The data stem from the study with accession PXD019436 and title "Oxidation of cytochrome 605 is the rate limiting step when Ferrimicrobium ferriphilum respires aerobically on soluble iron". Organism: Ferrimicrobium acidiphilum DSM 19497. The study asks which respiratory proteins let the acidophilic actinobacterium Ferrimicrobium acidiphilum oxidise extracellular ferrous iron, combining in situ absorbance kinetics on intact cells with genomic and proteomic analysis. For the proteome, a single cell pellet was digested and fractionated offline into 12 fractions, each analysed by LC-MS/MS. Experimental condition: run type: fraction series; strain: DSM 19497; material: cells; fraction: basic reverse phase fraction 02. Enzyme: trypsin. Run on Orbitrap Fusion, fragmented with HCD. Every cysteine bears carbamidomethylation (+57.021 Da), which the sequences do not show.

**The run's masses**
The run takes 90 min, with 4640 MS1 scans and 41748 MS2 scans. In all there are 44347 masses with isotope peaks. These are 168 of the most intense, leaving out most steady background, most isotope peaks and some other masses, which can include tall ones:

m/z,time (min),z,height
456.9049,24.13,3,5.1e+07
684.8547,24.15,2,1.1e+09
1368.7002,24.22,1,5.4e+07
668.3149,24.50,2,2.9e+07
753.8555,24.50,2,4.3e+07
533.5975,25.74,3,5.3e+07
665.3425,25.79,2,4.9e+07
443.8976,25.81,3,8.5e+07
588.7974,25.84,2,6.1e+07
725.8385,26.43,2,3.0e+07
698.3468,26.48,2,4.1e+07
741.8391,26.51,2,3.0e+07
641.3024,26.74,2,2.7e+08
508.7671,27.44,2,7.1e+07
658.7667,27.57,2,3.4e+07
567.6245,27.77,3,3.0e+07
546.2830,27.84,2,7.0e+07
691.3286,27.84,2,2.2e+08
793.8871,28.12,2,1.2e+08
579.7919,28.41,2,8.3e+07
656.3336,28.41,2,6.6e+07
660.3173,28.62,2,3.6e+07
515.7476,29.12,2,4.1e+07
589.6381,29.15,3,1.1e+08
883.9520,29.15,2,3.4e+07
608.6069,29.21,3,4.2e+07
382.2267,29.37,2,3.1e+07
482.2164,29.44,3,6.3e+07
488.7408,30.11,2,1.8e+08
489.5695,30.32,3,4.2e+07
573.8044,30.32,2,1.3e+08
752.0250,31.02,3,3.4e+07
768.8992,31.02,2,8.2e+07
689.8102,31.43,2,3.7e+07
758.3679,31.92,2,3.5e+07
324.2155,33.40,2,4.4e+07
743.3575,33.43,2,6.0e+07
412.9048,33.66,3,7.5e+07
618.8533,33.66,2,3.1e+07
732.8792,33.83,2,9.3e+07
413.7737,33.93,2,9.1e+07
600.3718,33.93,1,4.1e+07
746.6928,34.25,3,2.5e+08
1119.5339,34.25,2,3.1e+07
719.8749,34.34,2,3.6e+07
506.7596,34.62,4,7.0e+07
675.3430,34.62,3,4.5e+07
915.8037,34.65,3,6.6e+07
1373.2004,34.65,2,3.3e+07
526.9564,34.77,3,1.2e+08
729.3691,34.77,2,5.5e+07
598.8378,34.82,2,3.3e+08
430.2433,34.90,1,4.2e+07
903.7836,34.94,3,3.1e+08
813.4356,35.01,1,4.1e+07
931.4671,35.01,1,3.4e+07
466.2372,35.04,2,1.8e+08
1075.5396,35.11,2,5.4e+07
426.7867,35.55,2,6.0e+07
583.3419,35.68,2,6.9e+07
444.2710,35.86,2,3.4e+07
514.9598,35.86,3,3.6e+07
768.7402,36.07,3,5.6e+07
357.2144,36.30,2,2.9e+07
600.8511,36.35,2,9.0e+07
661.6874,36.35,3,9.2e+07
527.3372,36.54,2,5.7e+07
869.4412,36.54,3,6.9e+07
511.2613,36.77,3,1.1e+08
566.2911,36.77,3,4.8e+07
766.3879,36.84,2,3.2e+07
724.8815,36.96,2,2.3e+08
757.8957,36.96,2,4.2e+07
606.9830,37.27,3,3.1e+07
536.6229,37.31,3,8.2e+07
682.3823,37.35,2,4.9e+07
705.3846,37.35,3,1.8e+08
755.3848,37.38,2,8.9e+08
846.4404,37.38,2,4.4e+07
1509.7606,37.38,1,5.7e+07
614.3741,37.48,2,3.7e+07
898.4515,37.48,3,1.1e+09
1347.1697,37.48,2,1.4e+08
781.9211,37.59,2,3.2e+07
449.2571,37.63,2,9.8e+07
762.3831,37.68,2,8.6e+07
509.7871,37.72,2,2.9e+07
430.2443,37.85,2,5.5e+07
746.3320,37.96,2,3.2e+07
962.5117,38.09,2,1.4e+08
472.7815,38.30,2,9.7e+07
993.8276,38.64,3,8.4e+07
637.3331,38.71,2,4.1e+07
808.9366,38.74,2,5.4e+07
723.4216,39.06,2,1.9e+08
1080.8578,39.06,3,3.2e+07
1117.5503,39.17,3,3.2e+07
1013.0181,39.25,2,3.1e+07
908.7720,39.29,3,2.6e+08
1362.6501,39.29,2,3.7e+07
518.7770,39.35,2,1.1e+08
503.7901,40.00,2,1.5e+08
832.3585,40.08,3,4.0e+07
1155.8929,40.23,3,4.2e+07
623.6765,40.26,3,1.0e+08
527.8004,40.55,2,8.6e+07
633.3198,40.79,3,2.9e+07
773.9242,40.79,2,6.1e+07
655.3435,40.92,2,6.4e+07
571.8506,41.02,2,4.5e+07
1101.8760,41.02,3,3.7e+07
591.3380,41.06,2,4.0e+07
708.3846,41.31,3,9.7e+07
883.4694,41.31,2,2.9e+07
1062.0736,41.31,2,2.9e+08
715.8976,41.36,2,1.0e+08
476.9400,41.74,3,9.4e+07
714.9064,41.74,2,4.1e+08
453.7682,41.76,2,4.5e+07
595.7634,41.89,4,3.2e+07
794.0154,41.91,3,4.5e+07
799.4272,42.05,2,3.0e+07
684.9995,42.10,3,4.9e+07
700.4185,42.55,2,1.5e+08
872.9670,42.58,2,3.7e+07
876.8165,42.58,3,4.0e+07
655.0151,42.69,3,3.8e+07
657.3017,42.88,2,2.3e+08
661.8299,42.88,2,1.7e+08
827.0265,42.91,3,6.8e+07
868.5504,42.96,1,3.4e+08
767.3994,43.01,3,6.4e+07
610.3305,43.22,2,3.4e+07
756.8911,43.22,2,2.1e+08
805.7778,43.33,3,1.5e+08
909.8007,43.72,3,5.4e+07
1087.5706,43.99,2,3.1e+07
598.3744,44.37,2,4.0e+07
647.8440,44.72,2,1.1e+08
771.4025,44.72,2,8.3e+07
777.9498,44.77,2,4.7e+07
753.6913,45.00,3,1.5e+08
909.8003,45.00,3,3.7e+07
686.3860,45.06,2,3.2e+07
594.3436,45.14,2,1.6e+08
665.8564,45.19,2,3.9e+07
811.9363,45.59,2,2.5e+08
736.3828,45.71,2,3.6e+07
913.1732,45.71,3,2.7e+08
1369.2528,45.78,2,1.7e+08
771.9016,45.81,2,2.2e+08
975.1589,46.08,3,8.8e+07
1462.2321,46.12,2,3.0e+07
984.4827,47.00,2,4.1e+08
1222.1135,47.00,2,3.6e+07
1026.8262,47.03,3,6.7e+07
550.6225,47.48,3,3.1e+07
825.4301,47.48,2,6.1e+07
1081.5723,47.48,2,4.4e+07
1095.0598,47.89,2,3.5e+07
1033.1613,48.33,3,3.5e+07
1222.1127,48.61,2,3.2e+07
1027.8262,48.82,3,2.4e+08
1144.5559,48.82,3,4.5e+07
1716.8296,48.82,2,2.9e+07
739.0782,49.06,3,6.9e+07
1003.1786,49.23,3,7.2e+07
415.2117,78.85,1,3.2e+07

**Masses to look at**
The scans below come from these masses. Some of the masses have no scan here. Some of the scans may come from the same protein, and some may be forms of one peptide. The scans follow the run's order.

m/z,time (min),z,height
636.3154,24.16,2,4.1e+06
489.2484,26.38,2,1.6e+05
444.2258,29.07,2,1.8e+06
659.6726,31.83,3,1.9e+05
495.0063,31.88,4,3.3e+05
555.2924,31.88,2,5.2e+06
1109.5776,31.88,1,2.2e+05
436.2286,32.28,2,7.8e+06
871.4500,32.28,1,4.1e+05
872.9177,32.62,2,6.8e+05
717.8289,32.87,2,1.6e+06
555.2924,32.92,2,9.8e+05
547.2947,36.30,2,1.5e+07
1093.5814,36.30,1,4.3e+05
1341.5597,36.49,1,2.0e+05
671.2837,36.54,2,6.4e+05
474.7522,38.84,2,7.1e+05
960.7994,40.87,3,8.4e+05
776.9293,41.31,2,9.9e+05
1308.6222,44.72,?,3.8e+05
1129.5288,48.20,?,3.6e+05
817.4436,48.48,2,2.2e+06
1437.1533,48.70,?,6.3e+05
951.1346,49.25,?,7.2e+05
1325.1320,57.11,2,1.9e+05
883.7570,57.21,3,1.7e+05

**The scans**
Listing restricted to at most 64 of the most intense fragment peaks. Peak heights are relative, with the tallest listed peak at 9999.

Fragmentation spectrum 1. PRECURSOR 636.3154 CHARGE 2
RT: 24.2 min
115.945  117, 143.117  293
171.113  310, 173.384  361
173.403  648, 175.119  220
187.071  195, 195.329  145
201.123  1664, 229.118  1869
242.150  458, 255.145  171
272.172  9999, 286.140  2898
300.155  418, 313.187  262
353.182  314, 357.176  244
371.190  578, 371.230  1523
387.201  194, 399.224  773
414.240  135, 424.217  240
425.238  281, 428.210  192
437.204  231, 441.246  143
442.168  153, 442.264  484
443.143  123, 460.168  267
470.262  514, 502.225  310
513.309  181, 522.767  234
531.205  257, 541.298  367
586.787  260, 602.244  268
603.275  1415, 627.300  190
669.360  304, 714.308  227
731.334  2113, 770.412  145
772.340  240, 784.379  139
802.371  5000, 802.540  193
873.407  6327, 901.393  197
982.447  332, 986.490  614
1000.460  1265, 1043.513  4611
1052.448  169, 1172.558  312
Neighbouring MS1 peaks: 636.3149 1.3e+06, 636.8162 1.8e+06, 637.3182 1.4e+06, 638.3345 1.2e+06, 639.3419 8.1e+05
First choice: VEGLAAQTDDPR
Reliability: 99%
Not ruled out: none
Protein: Pyruvate, phosphate dikinase (ppdK, A0A0D8FS54)
What each peak is:
115.945  117 unknown, 143.117  293 int(GL-CO)
171.113  310 int(GL), 173.384  361 unknown
173.403  648 unknown, 175.119  220 y1
187.071  195 int(EG), 195.329  145 unknown
201.123  1664 a2, 229.118  1869 b2
242.150  458 int(GLA), 255.145  171 y2-NH3
272.172  9999 y2, 286.140  2898 b3
300.155  418 int(EGL), 313.187  262 int(GLAA)
353.182  314 unknown, 357.176  244 unknown
371.190  578 int(EGLA), 371.230  1523 a4
387.201  194 y3, 399.224  773 b4
414.240  135 unknown, 424.217  240 unknown
425.238  281 unknown, 428.210  192 unknown
437.204  231 y8(2+), 441.246  143 unknown
442.168  153 unknown, 442.264  484 a5
443.143  123 unknown, 460.168  267 int(QTDD)
470.262  514 b5, 502.225  310 y4
513.309  181 unknown, 522.767  234 unknown
531.205  257 unknown, 541.298  367 b6
586.787  260 y11(2+), 602.244  268 unknown
603.275  1415 y5, 627.300  190 unknown
669.360  304 b7, 714.308  227 y6-NH3
731.334  2113 y6, 770.412  145 b8
772.340  240 unknown, 784.379  139 unknown
802.371  5000 y7, 802.540  193 unknown
873.407  6327 y8, 901.393  197 unknown
982.447  332 b10-H2O, 986.490  614 y9
1000.460  1265 b10, 1043.513  4611 y10
1052.448  169 unknown, 1172.558  312 y11

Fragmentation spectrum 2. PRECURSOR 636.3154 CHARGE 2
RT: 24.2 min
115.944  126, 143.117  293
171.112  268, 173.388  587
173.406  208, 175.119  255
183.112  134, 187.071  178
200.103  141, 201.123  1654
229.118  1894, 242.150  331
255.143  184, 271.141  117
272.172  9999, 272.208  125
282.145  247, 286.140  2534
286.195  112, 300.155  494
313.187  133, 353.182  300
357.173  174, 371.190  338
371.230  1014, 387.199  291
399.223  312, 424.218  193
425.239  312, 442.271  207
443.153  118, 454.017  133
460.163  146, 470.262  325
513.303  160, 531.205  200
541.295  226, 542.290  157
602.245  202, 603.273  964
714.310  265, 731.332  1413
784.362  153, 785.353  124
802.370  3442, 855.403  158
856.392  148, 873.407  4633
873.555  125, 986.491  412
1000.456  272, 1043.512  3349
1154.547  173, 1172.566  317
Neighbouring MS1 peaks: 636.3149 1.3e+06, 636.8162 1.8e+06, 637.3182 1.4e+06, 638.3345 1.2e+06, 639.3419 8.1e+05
The same precursor as scan 1 and at about the same time. Recurring here: that scan's y2, y3, y5, y6, y7, y8, y9 and y10.
First choice: VEGLAAQTDDPR
Reliability: 99%
Not ruled out: none
Protein: Pyruvate, phosphate dikinase (ppdK, A0A0D8FS54)
What each peak is:
115.944  126 unknown, 143.117  293 int(GL-CO)
171.112  268 int(GL), 173.388  587 unknown
173.406  208 unknown, 175.119  255 y1
183.112  134 unknown, 187.071  178 int(EG)
200.103  141 int(AQ), 201.123  1654 a2
229.118  1894 b2, 242.150  331 int(GLA)
255.143  184 y2-NH3, 271.141  117 int(AAQ)
272.172  9999 y2, 272.208  125 unknown
282.145  247 int(EGL-H2O), 286.140  2534 b3
286.195  112 unknown, 300.155  494 int(EGL)
313.187  133 int(GLAA), 353.182  300 unknown
357.173  174 unknown, 371.190  338 int(EGLA)
371.230  1014 a4, 387.199  291 y3
399.223  312 b4, 424.218  193 unknown
425.239  312 unknown, 442.271  207 unknown
443.153  118 unknown, 454.017  133 unknown
460.163  146 unknown, 470.262  325 b5
513.303  160 a6, 531.205  200 unknown
541.295  226 b6, 542.290  157 unknown
602.245  202 unknown, 603.273  964 y5
714.310  265 y6-NH3, 731.332  1413 y6
784.362  153 y7-H2O, 785.353  124 unknown
802.370  3442 y7, 855.403  158 y8-H2O
856.392  148 unknown, 873.407  4633 y8
873.555  125 unknown, 986.491  412 y9
1000.456  272 b10, 1043.512  3349 y10
1154.547  173 y11-H2O, 1172.566  317 unknown

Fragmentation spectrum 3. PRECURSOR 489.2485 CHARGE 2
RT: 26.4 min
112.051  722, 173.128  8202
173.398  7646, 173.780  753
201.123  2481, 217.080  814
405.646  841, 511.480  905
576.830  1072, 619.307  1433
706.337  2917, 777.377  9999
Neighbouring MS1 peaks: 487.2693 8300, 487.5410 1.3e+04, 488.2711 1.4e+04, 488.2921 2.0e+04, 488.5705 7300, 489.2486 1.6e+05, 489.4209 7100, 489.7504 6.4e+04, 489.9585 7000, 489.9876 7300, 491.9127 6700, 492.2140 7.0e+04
First choice: SIASEVTN(+0.98)R
Reliability: 80%
Not ruled out: none
Protein: ATP-binding protein (FEAC_20570, A0A0D8FSE7), if the peptide is right
What each peak is:
112.051  722 unknown, 173.128  8202 a2
173.398  7646 unknown, 173.780  753 unknown
201.123  2481 b2, 217.080  814 unknown
405.646  841 unknown, 511.480  905 unknown
576.830  1072 unknown, 619.307  1433 y5
706.337  2917 y6, 777.377  9999 y7

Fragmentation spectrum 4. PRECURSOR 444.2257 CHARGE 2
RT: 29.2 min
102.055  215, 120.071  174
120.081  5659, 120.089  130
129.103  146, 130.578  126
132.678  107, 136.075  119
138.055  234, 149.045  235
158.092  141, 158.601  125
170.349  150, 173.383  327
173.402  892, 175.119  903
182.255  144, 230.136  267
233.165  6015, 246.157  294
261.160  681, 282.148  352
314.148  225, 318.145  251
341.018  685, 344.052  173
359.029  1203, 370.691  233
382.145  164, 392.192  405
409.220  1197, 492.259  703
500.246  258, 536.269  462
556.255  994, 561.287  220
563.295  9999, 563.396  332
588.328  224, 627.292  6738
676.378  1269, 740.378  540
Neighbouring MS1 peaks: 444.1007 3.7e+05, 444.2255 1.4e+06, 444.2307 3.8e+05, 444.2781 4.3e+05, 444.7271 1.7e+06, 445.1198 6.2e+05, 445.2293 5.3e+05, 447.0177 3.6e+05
First choice: FIAM(+15.99)YAR
Reliability: 99%
Not ruled out: none
Protein: Pyruvate, phosphate dikinase (ppdK, A0A0D8FS54)
What each peak is:
102.055  215 unknown, 120.071  174 unknown
120.081  5659 immonium F, 120.089  130 unknown
129.103  146 unknown, 130.578  126 unknown
132.678  107 unknown, 136.075  119 immonium Y
138.055  234 unknown, 149.045  235 unknown
158.092  141 y1-NH3, 158.601  125 unknown
170.349  150 unknown, 173.383  327 unknown
173.402  892 unknown, 175.119  903 y1
182.255  144 unknown, 230.136  267 unknown
233.165  6015 a2, 246.157  294 y2
261.160  681 b2, 282.148  352 y5-CH4SO(2+)
314.148  225 y5(2+), 318.145  251 unknown
341.018  685 unknown, 344.052  173 unknown
359.029  1203 unknown, 370.691  233 y6(2+)
382.145  164 int(AM(+15.99)Y), 392.192  405 y3-NH3
409.220  1197 y3, 492.259  703 y4-CH4SO
500.246  258 unknown, 536.269  462 unknown
556.255  994 y4, 561.287  220 unknown
563.295  9999 y5-CH4SO, 563.396  332 unknown
588.328  224 unknown, 627.292  6738 y5
676.378  1269 y6-CH4SO, 740.378  540 y6

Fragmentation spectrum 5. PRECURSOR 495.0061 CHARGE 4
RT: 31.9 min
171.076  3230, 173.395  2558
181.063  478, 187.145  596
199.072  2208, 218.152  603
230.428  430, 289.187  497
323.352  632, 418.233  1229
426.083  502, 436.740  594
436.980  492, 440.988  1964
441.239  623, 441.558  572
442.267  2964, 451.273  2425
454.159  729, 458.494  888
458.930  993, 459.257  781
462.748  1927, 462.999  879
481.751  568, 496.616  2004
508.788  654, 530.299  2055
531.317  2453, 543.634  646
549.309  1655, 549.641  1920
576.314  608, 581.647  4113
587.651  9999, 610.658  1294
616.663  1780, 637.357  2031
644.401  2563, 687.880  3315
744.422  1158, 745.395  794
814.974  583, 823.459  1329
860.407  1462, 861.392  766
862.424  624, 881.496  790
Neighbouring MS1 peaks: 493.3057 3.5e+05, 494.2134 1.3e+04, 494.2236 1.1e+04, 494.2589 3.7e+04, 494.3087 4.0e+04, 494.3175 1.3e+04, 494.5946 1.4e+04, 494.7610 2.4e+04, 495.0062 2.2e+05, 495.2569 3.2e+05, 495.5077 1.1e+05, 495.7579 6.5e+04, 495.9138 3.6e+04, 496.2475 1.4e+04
First choice: ESN(+0.98)GTLTKEDEKLLEAAK
Reliability: 90%
Not ruled out: none
Protein: Pyruvate, phosphate dikinase (ppdK, A0A0D8FS54)
What each peak is:
171.076  3230 unknown, 173.395  2558 unknown
181.063  478 unknown, 187.145  596 unknown
199.072  2208 b2-H2O, 218.152  603 y2
230.428  430 unknown, 289.187  497 y3
323.352  632 unknown, 418.233  1229 y4
426.083  502 unknown, 436.740  594 unknown
436.980  492 unknown, 440.988  1964 y16(4+)
441.239  623 y16(4+)+i, 441.558  572 unknown
442.267  2964 y8-H2O(2+), 451.273  2425 y8(2+)
454.159  729 unknown, 458.494  888 unknown
458.930  993 unknown, 459.257  781 unknown
462.748  1927 y17(4+), 462.999  879 y17(4+)+i
481.751  568 unknown, 496.616  2004 y13(3+)
508.788  654 y9(2+), 530.299  2055 y14(3+)
531.317  2453 y5, 543.634  646 unknown
549.309  1655 y15(3+), 549.641  1920 y15(3+)+i
576.314  608 unknown, 581.647  4113 unknown
587.651  9999 y16(3+), 610.658  1294 unknown
616.663  1780 y17(3+), 637.357  2031 y11(2+)
644.401  2563 y6, 687.880  3315 y12(2+)
744.422  1158 y13(2+), 745.395  794 unknown
814.974  583 unknown, 823.459  1329 y15(2+)
860.407  1462 unknown, 861.392  766 unknown
862.424  624 unknown, 881.496  790 unknown

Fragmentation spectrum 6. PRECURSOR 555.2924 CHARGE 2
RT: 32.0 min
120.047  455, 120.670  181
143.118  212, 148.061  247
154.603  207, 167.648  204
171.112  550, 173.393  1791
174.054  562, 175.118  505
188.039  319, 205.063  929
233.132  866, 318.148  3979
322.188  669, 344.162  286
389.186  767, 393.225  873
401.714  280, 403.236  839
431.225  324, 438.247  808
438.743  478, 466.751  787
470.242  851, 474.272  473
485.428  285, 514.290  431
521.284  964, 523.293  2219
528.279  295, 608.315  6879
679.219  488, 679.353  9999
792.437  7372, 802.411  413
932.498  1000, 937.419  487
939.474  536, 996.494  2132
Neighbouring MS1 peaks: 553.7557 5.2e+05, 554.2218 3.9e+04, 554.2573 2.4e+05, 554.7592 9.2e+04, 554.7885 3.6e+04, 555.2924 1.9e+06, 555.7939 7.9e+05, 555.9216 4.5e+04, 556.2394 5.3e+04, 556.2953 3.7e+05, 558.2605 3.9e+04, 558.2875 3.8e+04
First choice: LGM(+15.99)LASQAFR
Reliability: 99%
Not ruled out: none
Protein: DUF885 domain-containing protein (FEAC_05090, A0A0D8FX93)
What each peak is:
120.047  455 unknown, 120.670  181 unknown
143.118  212 a2, 148.061  247 unknown
154.603  207 unknown, 167.648  204 unknown
171.112  550 b2, 173.393  1791 unknown
174.054  562 unknown, 175.118  505 y1
188.039  319 unknown, 205.063  929 int(GM(+15.99))
233.132  866 unknown, 318.148  3979 b3
322.188  669 y2, 344.162  286 unknown
389.186  767 int(GM(+15.99)LA), 393.225  873 y3
401.714  280 unknown, 403.236  839 unknown
431.225  324 unknown, 438.247  808 unknown
438.743  478 unknown, 466.751  787 unknown
470.242  851 y8(2+), 474.272  473 unknown
485.428  285 unknown, 514.290  431 unknown
521.284  964 y4, 523.293  2219 precursor-CH4SO(2+)
528.279  295 unknown, 608.315  6879 y5
679.219  488 unknown, 679.353  9999 y6
792.437  7372 y7, 802.411  413 unknown
932.498  1000 y9-CH4SO, 937.419  487 unknown
939.474  536 y8, 996.494  2132 y9

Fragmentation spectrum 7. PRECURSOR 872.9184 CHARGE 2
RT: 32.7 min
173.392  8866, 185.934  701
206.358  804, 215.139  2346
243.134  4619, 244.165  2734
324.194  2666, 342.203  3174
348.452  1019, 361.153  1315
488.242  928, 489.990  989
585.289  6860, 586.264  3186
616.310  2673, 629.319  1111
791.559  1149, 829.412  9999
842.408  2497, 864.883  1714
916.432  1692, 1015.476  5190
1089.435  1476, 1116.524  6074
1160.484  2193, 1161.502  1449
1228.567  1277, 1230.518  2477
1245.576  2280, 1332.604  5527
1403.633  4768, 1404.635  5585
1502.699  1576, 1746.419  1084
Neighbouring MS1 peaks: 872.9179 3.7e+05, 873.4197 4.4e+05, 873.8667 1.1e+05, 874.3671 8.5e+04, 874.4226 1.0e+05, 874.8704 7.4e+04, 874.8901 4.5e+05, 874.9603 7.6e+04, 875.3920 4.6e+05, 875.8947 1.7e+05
First choice: ELVASETGQ(+0.98)PFPQ(+0.98)DPK
Reliability: 98%
Not ruled out: none
Protein: Pyruvate, phosphate dikinase (ppdK, A0A0D8FS54)
What each peak is:
173.392  8866 unknown, 185.934  701 unknown
206.358  804 unknown, 215.139  2346 a2
243.134  4619 b2, 244.165  2734 y2
324.194  2666 b3-H2O, 342.203  3174 b3
348.452  1019 unknown, 361.153  1315 unknown
488.242  928 y4, 489.990  989 unknown
585.289  6860 y5, 586.264  3186 unknown
616.310  2673 unknown, 629.319  1111 b6
791.559  1149 unknown, 829.412  9999 y7
842.408  2497 unknown, 864.883  1714 unknown
916.432  1692 b9, 1015.476  5190 y9
1089.435  1476 unknown, 1116.524  6074 y10
1160.484  2193 unknown, 1161.502  1449 unknown
1228.567  1277 unknown, 1230.518  2477 unknown
1245.576  2280 y11, 1332.604  5527 y12
1403.633  4768 y13, 1404.635  5585 y13+i
1502.699  1576 y14, 1746.419  1084 unknown

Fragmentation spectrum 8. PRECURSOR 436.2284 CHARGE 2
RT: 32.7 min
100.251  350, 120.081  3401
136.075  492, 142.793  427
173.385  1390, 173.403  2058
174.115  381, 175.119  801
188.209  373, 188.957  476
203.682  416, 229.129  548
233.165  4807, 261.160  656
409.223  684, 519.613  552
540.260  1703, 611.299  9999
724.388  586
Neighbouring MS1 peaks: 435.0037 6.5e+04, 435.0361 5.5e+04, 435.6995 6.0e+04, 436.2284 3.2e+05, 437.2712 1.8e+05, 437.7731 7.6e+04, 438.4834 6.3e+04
Against scan 4, this peptide measures about 15.99 Da lighter. The peaks in common include scan 4's b2, y1 and y3. Shifted by that mass: that scan's y4 to 540.260, y5 to 611.299, y6 to 724.388.
First choice: FIAMYAR
Reliability: 99%
Not ruled out: none
Protein: Pyruvate, phosphate dikinase (ppdK, A0A0D8FS54)
What each peak is:
100.251  350 unknown, 120.081  3401 immonium F
136.075  492 immonium Y, 142.793  427 unknown
173.385  1390 unknown, 173.403  2058 unknown
174.115  381 unknown, 175.119  801 y1
188.209  373 unknown, 188.957  476 unknown
203.682  416 unknown, 229.129  548 y2-NH3
233.165  4807 a2, 261.160  656 b2
409.223  684 y3, 519.613  552 unknown
540.260  1703 y4, 611.299  9999 y5
724.388  586 y6

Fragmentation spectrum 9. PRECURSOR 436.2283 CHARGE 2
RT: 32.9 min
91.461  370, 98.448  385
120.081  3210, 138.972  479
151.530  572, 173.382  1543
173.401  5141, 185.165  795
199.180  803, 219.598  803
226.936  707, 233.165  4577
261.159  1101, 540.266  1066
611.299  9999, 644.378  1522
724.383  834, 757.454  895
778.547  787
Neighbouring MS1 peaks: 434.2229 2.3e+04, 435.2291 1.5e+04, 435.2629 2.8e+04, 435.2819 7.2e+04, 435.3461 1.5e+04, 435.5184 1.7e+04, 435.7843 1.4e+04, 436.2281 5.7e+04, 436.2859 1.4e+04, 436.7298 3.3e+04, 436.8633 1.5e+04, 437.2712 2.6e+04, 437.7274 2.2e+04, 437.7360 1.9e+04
The same precursor as scan 8 and at about the same time. Shared peaks include scan 8's b2, y4, y5 and y6.
First choice: FIAMYAR
Reliability: 98%
Not ruled out: none
Protein: Pyruvate, phosphate dikinase (ppdK, A0A0D8FS54)
What each peak is:
91.461  370 unknown, 98.448  385 unknown
120.081  3210 immonium F, 138.972  479 unknown
151.530  572 unknown, 173.382  1543 unknown
173.401  5141 unknown, 185.165  795 unknown
199.180  803 unknown, 219.598  803 unknown
226.936  707 unknown, 233.165  4577 a2
261.159  1101 b2, 540.266  1066 y4
611.299  9999 y5, 644.378  1522 unknown
724.383  834 y6, 757.454  895 unknown
778.547  787 unknown

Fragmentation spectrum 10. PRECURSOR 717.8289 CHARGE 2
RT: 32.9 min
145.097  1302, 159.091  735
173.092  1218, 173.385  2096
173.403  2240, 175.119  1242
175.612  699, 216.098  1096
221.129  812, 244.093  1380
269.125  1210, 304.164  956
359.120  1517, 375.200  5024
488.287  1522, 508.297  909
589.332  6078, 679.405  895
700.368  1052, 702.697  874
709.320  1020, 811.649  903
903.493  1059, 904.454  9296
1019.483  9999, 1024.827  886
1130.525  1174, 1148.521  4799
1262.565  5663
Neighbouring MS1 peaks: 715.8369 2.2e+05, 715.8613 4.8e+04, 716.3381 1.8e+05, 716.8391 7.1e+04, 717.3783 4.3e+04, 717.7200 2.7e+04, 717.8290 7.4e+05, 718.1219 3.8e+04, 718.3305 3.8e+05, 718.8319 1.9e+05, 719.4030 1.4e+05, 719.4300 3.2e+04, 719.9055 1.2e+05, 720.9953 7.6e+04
First choice: ATNEDWETIAER
Reliability: 99%
Not ruled out: none
Protein: DUF885 domain-containing protein (FEAC_05090, A0A0D8FX93)
What each peak is:
145.097  1302 a2, 159.091  735 immonium W
173.092  1218 b2, 173.385  2096 unknown
173.403  2240 unknown, 175.119  1242 y1
175.612  699 unknown, 216.098  1096 int(TN)
221.129  812 unknown, 244.093  1380 int(NE)
269.125  1210 b3-H2O, 304.164  956 y2
359.120  1517 int(NED), 375.200  5024 y3
488.287  1522 y4, 508.297  909 unknown
589.332  6078 y5, 679.405  895 unknown
700.368  1052 y6-H2O, 702.697  874 unknown
709.320  1020 precursor-NH3(2+), 811.649  903 unknown
903.493  1059 unknown, 904.454  9296 y7
1019.483  9999 y8, 1024.827  886 unknown
1130.525  1174 unknown, 1148.521  4799 y9
1262.565  5663 y10

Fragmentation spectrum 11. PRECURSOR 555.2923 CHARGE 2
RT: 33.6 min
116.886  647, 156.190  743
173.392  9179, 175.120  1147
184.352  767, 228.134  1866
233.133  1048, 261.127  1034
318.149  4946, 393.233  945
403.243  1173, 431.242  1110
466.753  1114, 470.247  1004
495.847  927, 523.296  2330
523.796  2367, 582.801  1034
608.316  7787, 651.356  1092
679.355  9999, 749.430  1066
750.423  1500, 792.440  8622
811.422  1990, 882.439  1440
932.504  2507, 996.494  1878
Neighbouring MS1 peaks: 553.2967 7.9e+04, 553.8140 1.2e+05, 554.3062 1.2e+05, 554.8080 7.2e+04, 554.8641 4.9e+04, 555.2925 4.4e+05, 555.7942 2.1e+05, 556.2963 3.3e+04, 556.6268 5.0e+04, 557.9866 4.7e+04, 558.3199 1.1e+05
The same precursor as scan 6, but 2 min later. Recurring here: scan 6's b3, y1, y5, y6, y7 and y9.
First choice: LGM(+15.99)LASQAFR
Reliability: 99%
Not ruled out: none
Protein: DUF885 domain-containing protein (FEAC_05090, A0A0D8FX93)
What each peak is:
116.886  647 unknown, 156.190  743 unknown
173.392  9179 unknown, 175.120  1147 y1
184.352  767 unknown, 228.134  1866 unknown
233.133  1048 int(M(+15.99)L-CO), 261.127  1034 int(M(+15.99)L)
318.149  4946 b3, 393.233  945 unknown
403.243  1173 unknown, 431.242  1110 unknown
466.753  1114 unknown, 470.247  1004 unknown
495.847  927 unknown, 523.296  2330 precursor-CH4SO(2+)
523.796  2367 precursor-CH4SO(2+)+i, 582.801  1034 unknown
608.316  7787 y5, 651.356  1092 unknown
679.355  9999 y6, 749.430  1066 unknown
750.423  1500 unknown, 792.440  8622 y7
811.422  1990 unknown, 882.439  1440 unknown
932.504  2507 y9-CH4SO, 996.494  1878 y9

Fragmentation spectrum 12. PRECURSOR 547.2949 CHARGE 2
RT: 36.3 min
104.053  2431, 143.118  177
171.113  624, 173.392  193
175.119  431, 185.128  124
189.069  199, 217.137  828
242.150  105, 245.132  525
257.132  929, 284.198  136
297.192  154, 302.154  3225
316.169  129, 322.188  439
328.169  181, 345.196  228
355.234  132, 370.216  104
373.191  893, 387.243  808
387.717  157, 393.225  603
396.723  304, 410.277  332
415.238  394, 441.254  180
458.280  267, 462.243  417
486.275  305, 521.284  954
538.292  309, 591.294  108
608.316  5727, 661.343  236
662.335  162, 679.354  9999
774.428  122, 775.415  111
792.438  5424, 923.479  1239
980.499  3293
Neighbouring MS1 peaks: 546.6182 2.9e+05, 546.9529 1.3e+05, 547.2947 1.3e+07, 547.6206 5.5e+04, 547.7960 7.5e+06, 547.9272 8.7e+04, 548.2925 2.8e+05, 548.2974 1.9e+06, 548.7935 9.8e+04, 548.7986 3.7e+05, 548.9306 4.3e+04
Against scan 11, the neutral mass is about 15.99 Da lighter. Recurring here: scan 11's y1, y5, y6 and y7. Shifted by that mass: scan 11's b3 to 302.154, y9 to 980.499.
First choice: LGMLASQAFR
Reliability: 99%
Not ruled out: none
Protein: DUF885 domain-containing protein (FEAC_05090, A0A0D8FX93)
What each peak is:
104.053  2431 immonium M, 143.118  177 a2
171.113  624 b2, 173.392  193 unknown
175.119  431 y1, 185.128  124 int(LA)
189.069  199 int(GM), 217.137  828 int(ML-CO)
242.150  105 unknown, 245.132  525 int(ML)
257.132  929 unknown, 284.198  136 unknown
297.192  154 unknown, 302.154  3225 b3
316.169  129 int(MLA), 322.188  439 y2
328.169  181 unknown, 345.196  228 unknown
355.234  132 unknown, 370.216  104 unknown
373.191  893 int(GMLA), 387.243  808 a4
387.717  157 y7-H2O(2+), 393.225  603 y3
396.723  304 y7(2+), 410.277  332 unknown
415.238  394 b4, 441.254  180 unknown
458.280  267 a5, 462.243  417 y8(2+)
486.275  305 b5, 521.284  954 y4
538.292  309 precursor-H2O(2+), 591.294  108 y5-NH3
608.316  5727 y5, 661.343  236 y6-H2O
662.335  162 unknown, 679.354  9999 y6
774.428  122 y7-H2O, 775.415  111 y7-NH3
792.438  5424 y7, 923.479  1239 y8
980.499  3293 y9

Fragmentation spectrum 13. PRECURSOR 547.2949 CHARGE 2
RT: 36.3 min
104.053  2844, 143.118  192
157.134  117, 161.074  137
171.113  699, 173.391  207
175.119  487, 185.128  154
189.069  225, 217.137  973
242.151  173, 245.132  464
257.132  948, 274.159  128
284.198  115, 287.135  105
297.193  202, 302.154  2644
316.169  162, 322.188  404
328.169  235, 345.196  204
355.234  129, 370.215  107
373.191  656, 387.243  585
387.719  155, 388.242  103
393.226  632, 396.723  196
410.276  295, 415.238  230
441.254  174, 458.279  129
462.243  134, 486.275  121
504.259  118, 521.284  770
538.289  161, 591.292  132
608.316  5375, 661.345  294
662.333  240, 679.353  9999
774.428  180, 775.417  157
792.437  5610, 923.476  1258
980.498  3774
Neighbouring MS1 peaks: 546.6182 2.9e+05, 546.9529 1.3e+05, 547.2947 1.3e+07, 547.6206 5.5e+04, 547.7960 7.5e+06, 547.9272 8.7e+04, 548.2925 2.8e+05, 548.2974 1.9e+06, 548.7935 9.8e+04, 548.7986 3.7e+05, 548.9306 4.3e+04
Same precursor as scan 12 and at about the same time. The peaks in common include scan 12's y4, y5, y6, y7, y7(2+), y8, y8(2+) and y9.
First choice: LGMLASQAFR
Reliability: 99%
Not ruled out: none
Protein: DUF885 domain-containing protein (FEAC_05090, A0A0D8FX93)
What each peak is:
104.053  2844 immonium M, 143.118  192 a2
157.134  117 int(LA-CO), 161.074  137 int(GM-CO)
171.113  699 b2, 173.391  207 unknown
175.119  487 y1, 185.128  154 int(LA)
189.069  225 int(GM), 217.137  973 int(ML-CO)
242.151  173 unknown, 245.132  464 int(ML)
257.132  948 unknown, 274.159  128 a3
284.198  115 unknown, 287.135  105 int(ASQ)
297.193  202 unknown, 302.154  2644 b3
316.169  162 int(MLA), 322.188  404 y2
328.169  235 unknown, 345.196  204 unknown
355.234  129 unknown, 370.215  107 unknown
373.191  656 int(GMLA), 387.243  585 a4
387.719  155 y7-H2O(2+), 388.242  103 unknown
393.226  632 y3, 396.723  196 y7(2+)
410.276  295 unknown, 415.238  230 b4
441.254  174 unknown, 458.279  129 a5
462.243  134 y8(2+), 486.275  121 b5
504.259  118 y4-NH3, 521.284  770 y4
538.289  161 precursor-H2O(2+), 591.292  132 y5-NH3
608.316  5375 y5, 661.345  294 y6-H2O
662.333  240 y6-NH3, 679.353  9999 y6
774.428  180 y7-H2O, 775.417  157 y7-NH3
792.437  5610 y7, 923.476  1258 y8
980.498  3774 y9

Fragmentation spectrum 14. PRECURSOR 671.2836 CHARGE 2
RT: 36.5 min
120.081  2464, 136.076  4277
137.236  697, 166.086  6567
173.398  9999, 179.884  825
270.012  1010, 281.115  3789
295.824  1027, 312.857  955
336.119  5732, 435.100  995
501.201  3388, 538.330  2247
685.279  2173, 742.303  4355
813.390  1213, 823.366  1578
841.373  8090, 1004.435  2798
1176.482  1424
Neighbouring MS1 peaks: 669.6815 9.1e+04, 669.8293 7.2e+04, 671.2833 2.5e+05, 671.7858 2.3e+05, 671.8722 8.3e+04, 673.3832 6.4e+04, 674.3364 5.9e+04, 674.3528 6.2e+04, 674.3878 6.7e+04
First choice: DPATGDQGVYGDF
Reliability: 99%
Not ruled out: none
Protein: Pyruvate, phosphate dikinase (ppdK, A0A0D8FS54)
What each peak is:
120.081  2464 immonium F, 136.076  4277 immonium Y
137.236  697 unknown, 166.086  6567 y1
173.398  9999 unknown, 179.884  825 unknown
270.012  1010 unknown, 281.115  3789 y2
295.824  1027 unknown, 312.857  955 unknown
336.119  5732 int(YGD), 435.100  995 unknown
501.201  3388 y4, 538.330  2247 unknown
685.279  2173 b7, 742.303  4355 b8
813.390  1213 unknown, 823.366  1578 b9-H2O
841.373  8090 b9, 1004.435  2798 b10
1176.482  1424 b12

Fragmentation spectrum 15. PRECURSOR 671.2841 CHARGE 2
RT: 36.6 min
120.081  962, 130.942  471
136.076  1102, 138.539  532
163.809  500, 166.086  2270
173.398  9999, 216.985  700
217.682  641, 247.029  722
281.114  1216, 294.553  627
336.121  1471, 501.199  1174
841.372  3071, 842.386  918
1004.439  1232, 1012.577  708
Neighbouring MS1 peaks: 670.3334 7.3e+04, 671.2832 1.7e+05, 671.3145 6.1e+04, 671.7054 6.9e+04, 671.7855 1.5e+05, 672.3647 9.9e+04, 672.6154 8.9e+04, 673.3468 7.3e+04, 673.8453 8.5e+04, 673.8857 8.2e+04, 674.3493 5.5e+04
The same precursor as scan 14 and at about the same time. Recurring here: that scan's b9, b10, y1, y2 and y4.
First choice: DPATGDQGVYGDF
Reliability: 90%
Not ruled out: none
Protein: Pyruvate, phosphate dikinase (ppdK, A0A0D8FS54)
What each peak is:
120.081  962 immonium F, 130.942  471 unknown
136.076  1102 immonium Y, 138.539  532 unknown
163.809  500 unknown, 166.086  2270 y1
173.398  9999 unknown, 216.985  700 unknown
217.682  641 unknown, 247.029  722 unknown
281.114  1216 y2, 294.553  627 unknown
336.121  1471 int(YGD), 501.199  1174 y4
841.372  3071 b9, 842.386  918 unknown
1004.439  1232 b10, 1012.577  708 unknown

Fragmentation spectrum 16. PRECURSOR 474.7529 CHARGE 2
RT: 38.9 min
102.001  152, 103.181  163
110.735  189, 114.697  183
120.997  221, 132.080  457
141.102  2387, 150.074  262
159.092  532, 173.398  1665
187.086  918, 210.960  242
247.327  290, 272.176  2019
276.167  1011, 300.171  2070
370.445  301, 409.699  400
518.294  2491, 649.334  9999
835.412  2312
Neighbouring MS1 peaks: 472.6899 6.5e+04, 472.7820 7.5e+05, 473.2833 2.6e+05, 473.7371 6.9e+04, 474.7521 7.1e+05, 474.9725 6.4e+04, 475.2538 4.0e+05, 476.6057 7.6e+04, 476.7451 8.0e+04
First choice: LWMLQ(+0.98)TR
Reliability: 98%
Not ruled out: none
Protein: Pyruvate, phosphate dikinase (ppdK, A0A0D8FS54)
What each peak is:
102.001  152 unknown, 103.181  163 unknown
110.735  189 unknown, 114.697  183 unknown
120.997  221 unknown, 132.080  457 unknown
141.102  2387 unknown, 150.074  262 unknown
159.092  532 immonium W, 173.398  1665 unknown
187.086  918 unknown, 210.960  242 unknown
247.327  290 unknown, 272.176  2019 a2
276.167  1011 y2, 300.171  2070 b2
370.445  301 unknown, 409.699  400 y6-NH3(2+)
518.294  2491 y4, 649.334  9999 y5
835.412  2312 y6

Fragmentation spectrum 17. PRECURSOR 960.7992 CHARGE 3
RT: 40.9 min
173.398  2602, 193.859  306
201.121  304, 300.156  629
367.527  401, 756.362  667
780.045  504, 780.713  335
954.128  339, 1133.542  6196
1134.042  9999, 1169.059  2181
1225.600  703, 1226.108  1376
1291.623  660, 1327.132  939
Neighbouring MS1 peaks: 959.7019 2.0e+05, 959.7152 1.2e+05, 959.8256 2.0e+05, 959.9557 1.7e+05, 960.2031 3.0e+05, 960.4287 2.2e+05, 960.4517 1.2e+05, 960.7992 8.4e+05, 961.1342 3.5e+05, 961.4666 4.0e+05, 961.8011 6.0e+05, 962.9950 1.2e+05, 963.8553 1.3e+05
First choice: VEAMLAPAGGAAAMYYTPPSMDLSRPGR
Reliability: 60%
Not ruled out: none
Protein: DUF885 domain-containing protein (FEAC_05090, A0A0D8FX93), if the peptide is right
What each peak is:
173.398  2602 unknown, 193.859  306 unknown
201.121  304 a2, 300.156  629 b3
367.527  401 unknown, 756.362  667 unknown
780.045  504 unknown, 780.713  335 unknown
954.128  339 unknown, 1133.542  6196 y22(2+)
1134.042  9999 y22(2+)+i, 1169.059  2181 y23(2+)
1225.600  703 y24(2+), 1226.108  1376 y24(2+)+i
1291.623  660 unknown, 1327.132  939 unknown

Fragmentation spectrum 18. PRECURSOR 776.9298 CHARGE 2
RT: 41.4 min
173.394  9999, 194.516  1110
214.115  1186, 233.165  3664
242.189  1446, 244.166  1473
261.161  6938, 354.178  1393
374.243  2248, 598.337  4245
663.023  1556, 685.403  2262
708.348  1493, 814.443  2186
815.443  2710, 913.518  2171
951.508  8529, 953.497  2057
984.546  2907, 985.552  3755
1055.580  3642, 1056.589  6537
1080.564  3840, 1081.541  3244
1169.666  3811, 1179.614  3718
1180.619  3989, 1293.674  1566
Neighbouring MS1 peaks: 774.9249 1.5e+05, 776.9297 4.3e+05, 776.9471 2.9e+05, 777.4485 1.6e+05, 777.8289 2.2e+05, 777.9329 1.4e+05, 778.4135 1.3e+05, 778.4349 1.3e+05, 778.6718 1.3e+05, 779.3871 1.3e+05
First choice: LFIVEPQQPWAPK
Reliability: 99%
Not ruled out: none
Protein: ATP-binding protein (FEAC_20570, A0A0D8FSE7)
What each peak is:
173.394  9999 unknown, 194.516  1110 unknown
214.115  1186 unknown, 233.165  3664 a2
242.189  1446 unknown, 244.166  1473 y2
261.161  6938 b2, 354.178  1393 int(PQQ)
374.243  2248 b3, 598.337  4245 y5
663.023  1556 unknown, 685.403  2262 unknown
708.348  1493 int(PQQPWA), 814.443  2186 unknown
815.443  2710 unknown, 913.518  2171 unknown
951.508  8529 y8, 953.497  2057 unknown
984.546  2907 unknown, 985.552  3755 unknown
1055.580  3642 unknown, 1056.589  6537 unknown
1080.564  3840 unknown, 1081.541  3244 unknown
1169.666  3811 unknown, 1179.614  3718 y10
1180.619  3989 y10+i, 1293.674  1566 unknown

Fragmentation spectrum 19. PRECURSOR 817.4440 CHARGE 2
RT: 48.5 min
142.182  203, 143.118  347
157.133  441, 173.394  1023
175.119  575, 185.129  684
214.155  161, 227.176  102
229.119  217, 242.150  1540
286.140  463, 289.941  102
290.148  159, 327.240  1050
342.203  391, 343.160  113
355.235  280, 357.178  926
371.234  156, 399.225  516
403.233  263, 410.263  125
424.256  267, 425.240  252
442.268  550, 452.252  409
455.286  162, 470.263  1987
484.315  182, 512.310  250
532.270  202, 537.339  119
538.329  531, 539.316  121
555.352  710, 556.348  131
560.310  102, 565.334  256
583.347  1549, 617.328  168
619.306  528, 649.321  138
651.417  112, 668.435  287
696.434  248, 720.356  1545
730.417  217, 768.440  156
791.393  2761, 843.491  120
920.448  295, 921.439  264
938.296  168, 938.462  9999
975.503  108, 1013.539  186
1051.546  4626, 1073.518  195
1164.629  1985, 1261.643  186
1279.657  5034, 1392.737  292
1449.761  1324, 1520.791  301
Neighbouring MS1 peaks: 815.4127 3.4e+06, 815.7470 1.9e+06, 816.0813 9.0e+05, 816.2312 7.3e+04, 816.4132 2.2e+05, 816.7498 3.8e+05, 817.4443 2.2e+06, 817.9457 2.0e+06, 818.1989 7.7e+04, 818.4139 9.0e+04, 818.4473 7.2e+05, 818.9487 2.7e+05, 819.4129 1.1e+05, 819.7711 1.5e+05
First choice: IAGIDLIFATSEIDR
Reliability: 99%
Not ruled out: none
Protein: DUF885 domain-containing protein (FEAC_05090, A0A0D8FX93)
What each peak is:
142.182  203 unknown, 143.118  347 unknown
157.133  441 a2, 173.394  1023 unknown
175.119  575 y1, 185.129  684 b2
214.155  161 a3, 227.176  102 int(LI)
229.119  217 int(ID), 242.150  1540 b3
286.140  463 int(GID), 289.941  102 unknown
290.148  159 y2, 327.240  1050 a4
342.203  391 int(IDL), 343.160  113 unknown
355.235  280 b4, 357.178  926 int(AGID)
371.234  156 unknown, 399.225  516 int(GIDL)
403.233  263 y3, 410.263  125 unknown
424.256  267 unknown, 425.240  252 unknown
442.268  550 a5, 452.252  409 b5-H2O
455.286  162 int(IDLI), 470.263  1987 b5
484.315  182 unknown, 512.310  250 unknown
532.270  202 y4, 537.339  119 unknown
538.329  531 unknown, 539.316  121 unknown
555.352  710 a6, 556.348  131 unknown
560.310  102 unknown, 565.334  256 b6-H2O
583.347  1549 b6, 617.328  168 unknown
619.306  528 y5, 649.321  138 unknown
651.417  112 unknown, 668.435  287 a7
696.434  248 b7, 720.356  1545 y6
730.417  217 unknown, 768.440  156 unknown
791.393  2761 y7, 843.491  120 unknown
920.448  295 y8-H2O, 921.439  264 y8-NH3
938.296  168 unknown, 938.462  9999 y8
975.503  108 unknown, 1013.539  186 unknown
1051.546  4626 y9, 1073.518  195 unknown
1164.629  1985 y10, 1261.643  186 y11-H2O
1279.657  5034 y11, 1392.737  292 y12
1449.761  1324 y13, 1520.791  301 y14

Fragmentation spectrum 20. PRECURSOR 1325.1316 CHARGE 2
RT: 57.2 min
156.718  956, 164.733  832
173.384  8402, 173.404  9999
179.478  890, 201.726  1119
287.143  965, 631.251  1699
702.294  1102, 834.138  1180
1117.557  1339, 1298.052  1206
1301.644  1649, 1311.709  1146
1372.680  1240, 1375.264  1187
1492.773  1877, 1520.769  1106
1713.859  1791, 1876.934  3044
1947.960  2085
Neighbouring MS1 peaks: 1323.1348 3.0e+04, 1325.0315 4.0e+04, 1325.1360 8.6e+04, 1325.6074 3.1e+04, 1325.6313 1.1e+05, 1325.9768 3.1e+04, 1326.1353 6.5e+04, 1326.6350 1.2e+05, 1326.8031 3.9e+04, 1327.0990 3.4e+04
First choice: ACQEAAAAYLDLATFFEQEYLPK
Reliability: 90%
Not ruled out: none
Protein: DUF885 domain-containing protein (FEAC_05090, A0A0D8FX93)
What each peak is:
156.718  956 unknown, 164.733  832 unknown
173.384  8402 unknown, 173.404  9999 unknown
179.478  890 unknown, 201.726  1119 unknown
287.143  965 unknown, 631.251  1699 b6
702.294  1102 b7, 834.138  1180 unknown
1117.557  1339 unknown, 1298.052  1206 unknown
1301.644  1649 y10, 1311.709  1146 unknown
1372.680  1240 y11, 1375.264  1187 unknown
1492.773  1877 unknown, 1520.769  1106 unknown
1713.859  1791 y14, 1876.934  3044 y15
1947.960  2085 y16

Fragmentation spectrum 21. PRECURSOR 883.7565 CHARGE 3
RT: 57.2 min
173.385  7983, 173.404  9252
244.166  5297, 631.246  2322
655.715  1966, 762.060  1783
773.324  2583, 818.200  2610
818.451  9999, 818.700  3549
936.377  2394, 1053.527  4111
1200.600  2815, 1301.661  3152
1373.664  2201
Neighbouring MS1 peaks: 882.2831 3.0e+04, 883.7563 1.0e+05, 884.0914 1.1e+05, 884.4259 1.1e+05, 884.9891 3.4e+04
First choice: ACQEAAAAYLDLATFFEQEYLPK
Reliability: 90%
Not ruled out: none
Protein: DUF885 domain-containing protein (FEAC_05090, A0A0D8FX93)
What each peak is:
173.385  7983 unknown, 173.404  9252 unknown
244.166  5297 y2, 631.246  2322 b6
655.715  1966 unknown, 762.060  1783 unknown
773.324  2583 b8, 818.200  2610 unknown
818.451  9999 unknown, 818.700  3549 unknown
936.377  2394 b9, 1053.527  4111 y8
1200.600  2815 y9, 1301.661  3152 y10
1373.664  2201 unknown

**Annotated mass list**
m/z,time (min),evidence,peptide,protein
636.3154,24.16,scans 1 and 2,VEGLAAQTDDPR,ppdK
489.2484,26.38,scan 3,SIASEVTN(+0.98)R (uncertain),"ATP-binding protein (A0A0D8FSE7), if the peptide is right"
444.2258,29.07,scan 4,FIAM(+15.99)YAR,ppdK
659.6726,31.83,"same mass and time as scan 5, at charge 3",ESN(+0.98)GTLTKEDEKLLEAAK,ppdK
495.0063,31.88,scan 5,ESN(+0.98)GTLTKEDEKLLEAAK,ppdK
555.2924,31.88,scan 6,LGM(+15.99)LASQAFR,DUF885 domain-containing protein (A0A0D8FX93)
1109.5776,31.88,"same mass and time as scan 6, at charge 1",LGM(+15.99)LASQAFR,DUF885 domain-containing protein (A0A0D8FX93)
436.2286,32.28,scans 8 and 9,FIAMYAR,ppdK
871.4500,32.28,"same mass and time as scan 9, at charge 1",FIAMYAR,ppdK
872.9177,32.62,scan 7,ELVASETGQ(+0.98)PFPQ(+0.98)DPK,ppdK
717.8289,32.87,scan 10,ATNEDWETIAER,DUF885 domain-containing protein (A0A0D8FX93)
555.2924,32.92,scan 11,LGM(+15.99)LASQAFR,DUF885 domain-containing protein (A0A0D8FX93)
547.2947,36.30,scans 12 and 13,LGMLASQAFR,DUF885 domain-containing protein (A0A0D8FX93)
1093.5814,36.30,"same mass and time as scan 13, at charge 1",LGMLASQAFR,DUF885 domain-containing protein (A0A0D8FX93)
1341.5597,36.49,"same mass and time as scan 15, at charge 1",DPATGDQGVYGDF,ppdK
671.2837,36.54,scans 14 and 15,DPATGDQGVYGDF,ppdK
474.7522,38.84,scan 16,LWMLQ(+0.98)TR,ppdK
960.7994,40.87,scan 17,VEAMLAPAGGAAAMYYTPPSMDLSRPGR (uncertain),"DUF885 domain-containing protein (A0A0D8FX93), if the peptide is right"
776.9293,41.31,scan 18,LFIVEPQQPWAPK,ATP-binding protein (A0A0D8FSE7)
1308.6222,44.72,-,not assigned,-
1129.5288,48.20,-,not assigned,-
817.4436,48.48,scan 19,IAGIDLIFATSEIDR,DUF885 domain-containing protein (A0A0D8FX93)
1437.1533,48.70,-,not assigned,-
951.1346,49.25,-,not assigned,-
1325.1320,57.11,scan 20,ACQEAAAAYLDLATFFEQEYLPK,DUF885 domain-containing protein (A0A0D8FX93)
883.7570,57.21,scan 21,ACQEAAAAYLDLATFFEQEYLPK,DUF885 domain-containing protein (A0A0D8FX93)

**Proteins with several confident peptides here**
- Scans 1, 2, 4, 5, 7, 8, 9, 14, 15 and 16: 6 peptides of Pyruvate, phosphate dikinase (ppdK, A0A0D8FS54). These scans cover residues 118-129, 138-144, 187-202, 261-273, 332-338 and 637-654 of its 873 residues.
- Scans 6, 10, 11, 12, 13, 19, 20 and 21: 4 peptides of DUF885 domain-containing protein (FEAC_05090, A0A0D8FX93). These scans cover residues 114-125, 195-217, 431-440 and 480-494 of its 557 residues. Scan 17 may belong here too.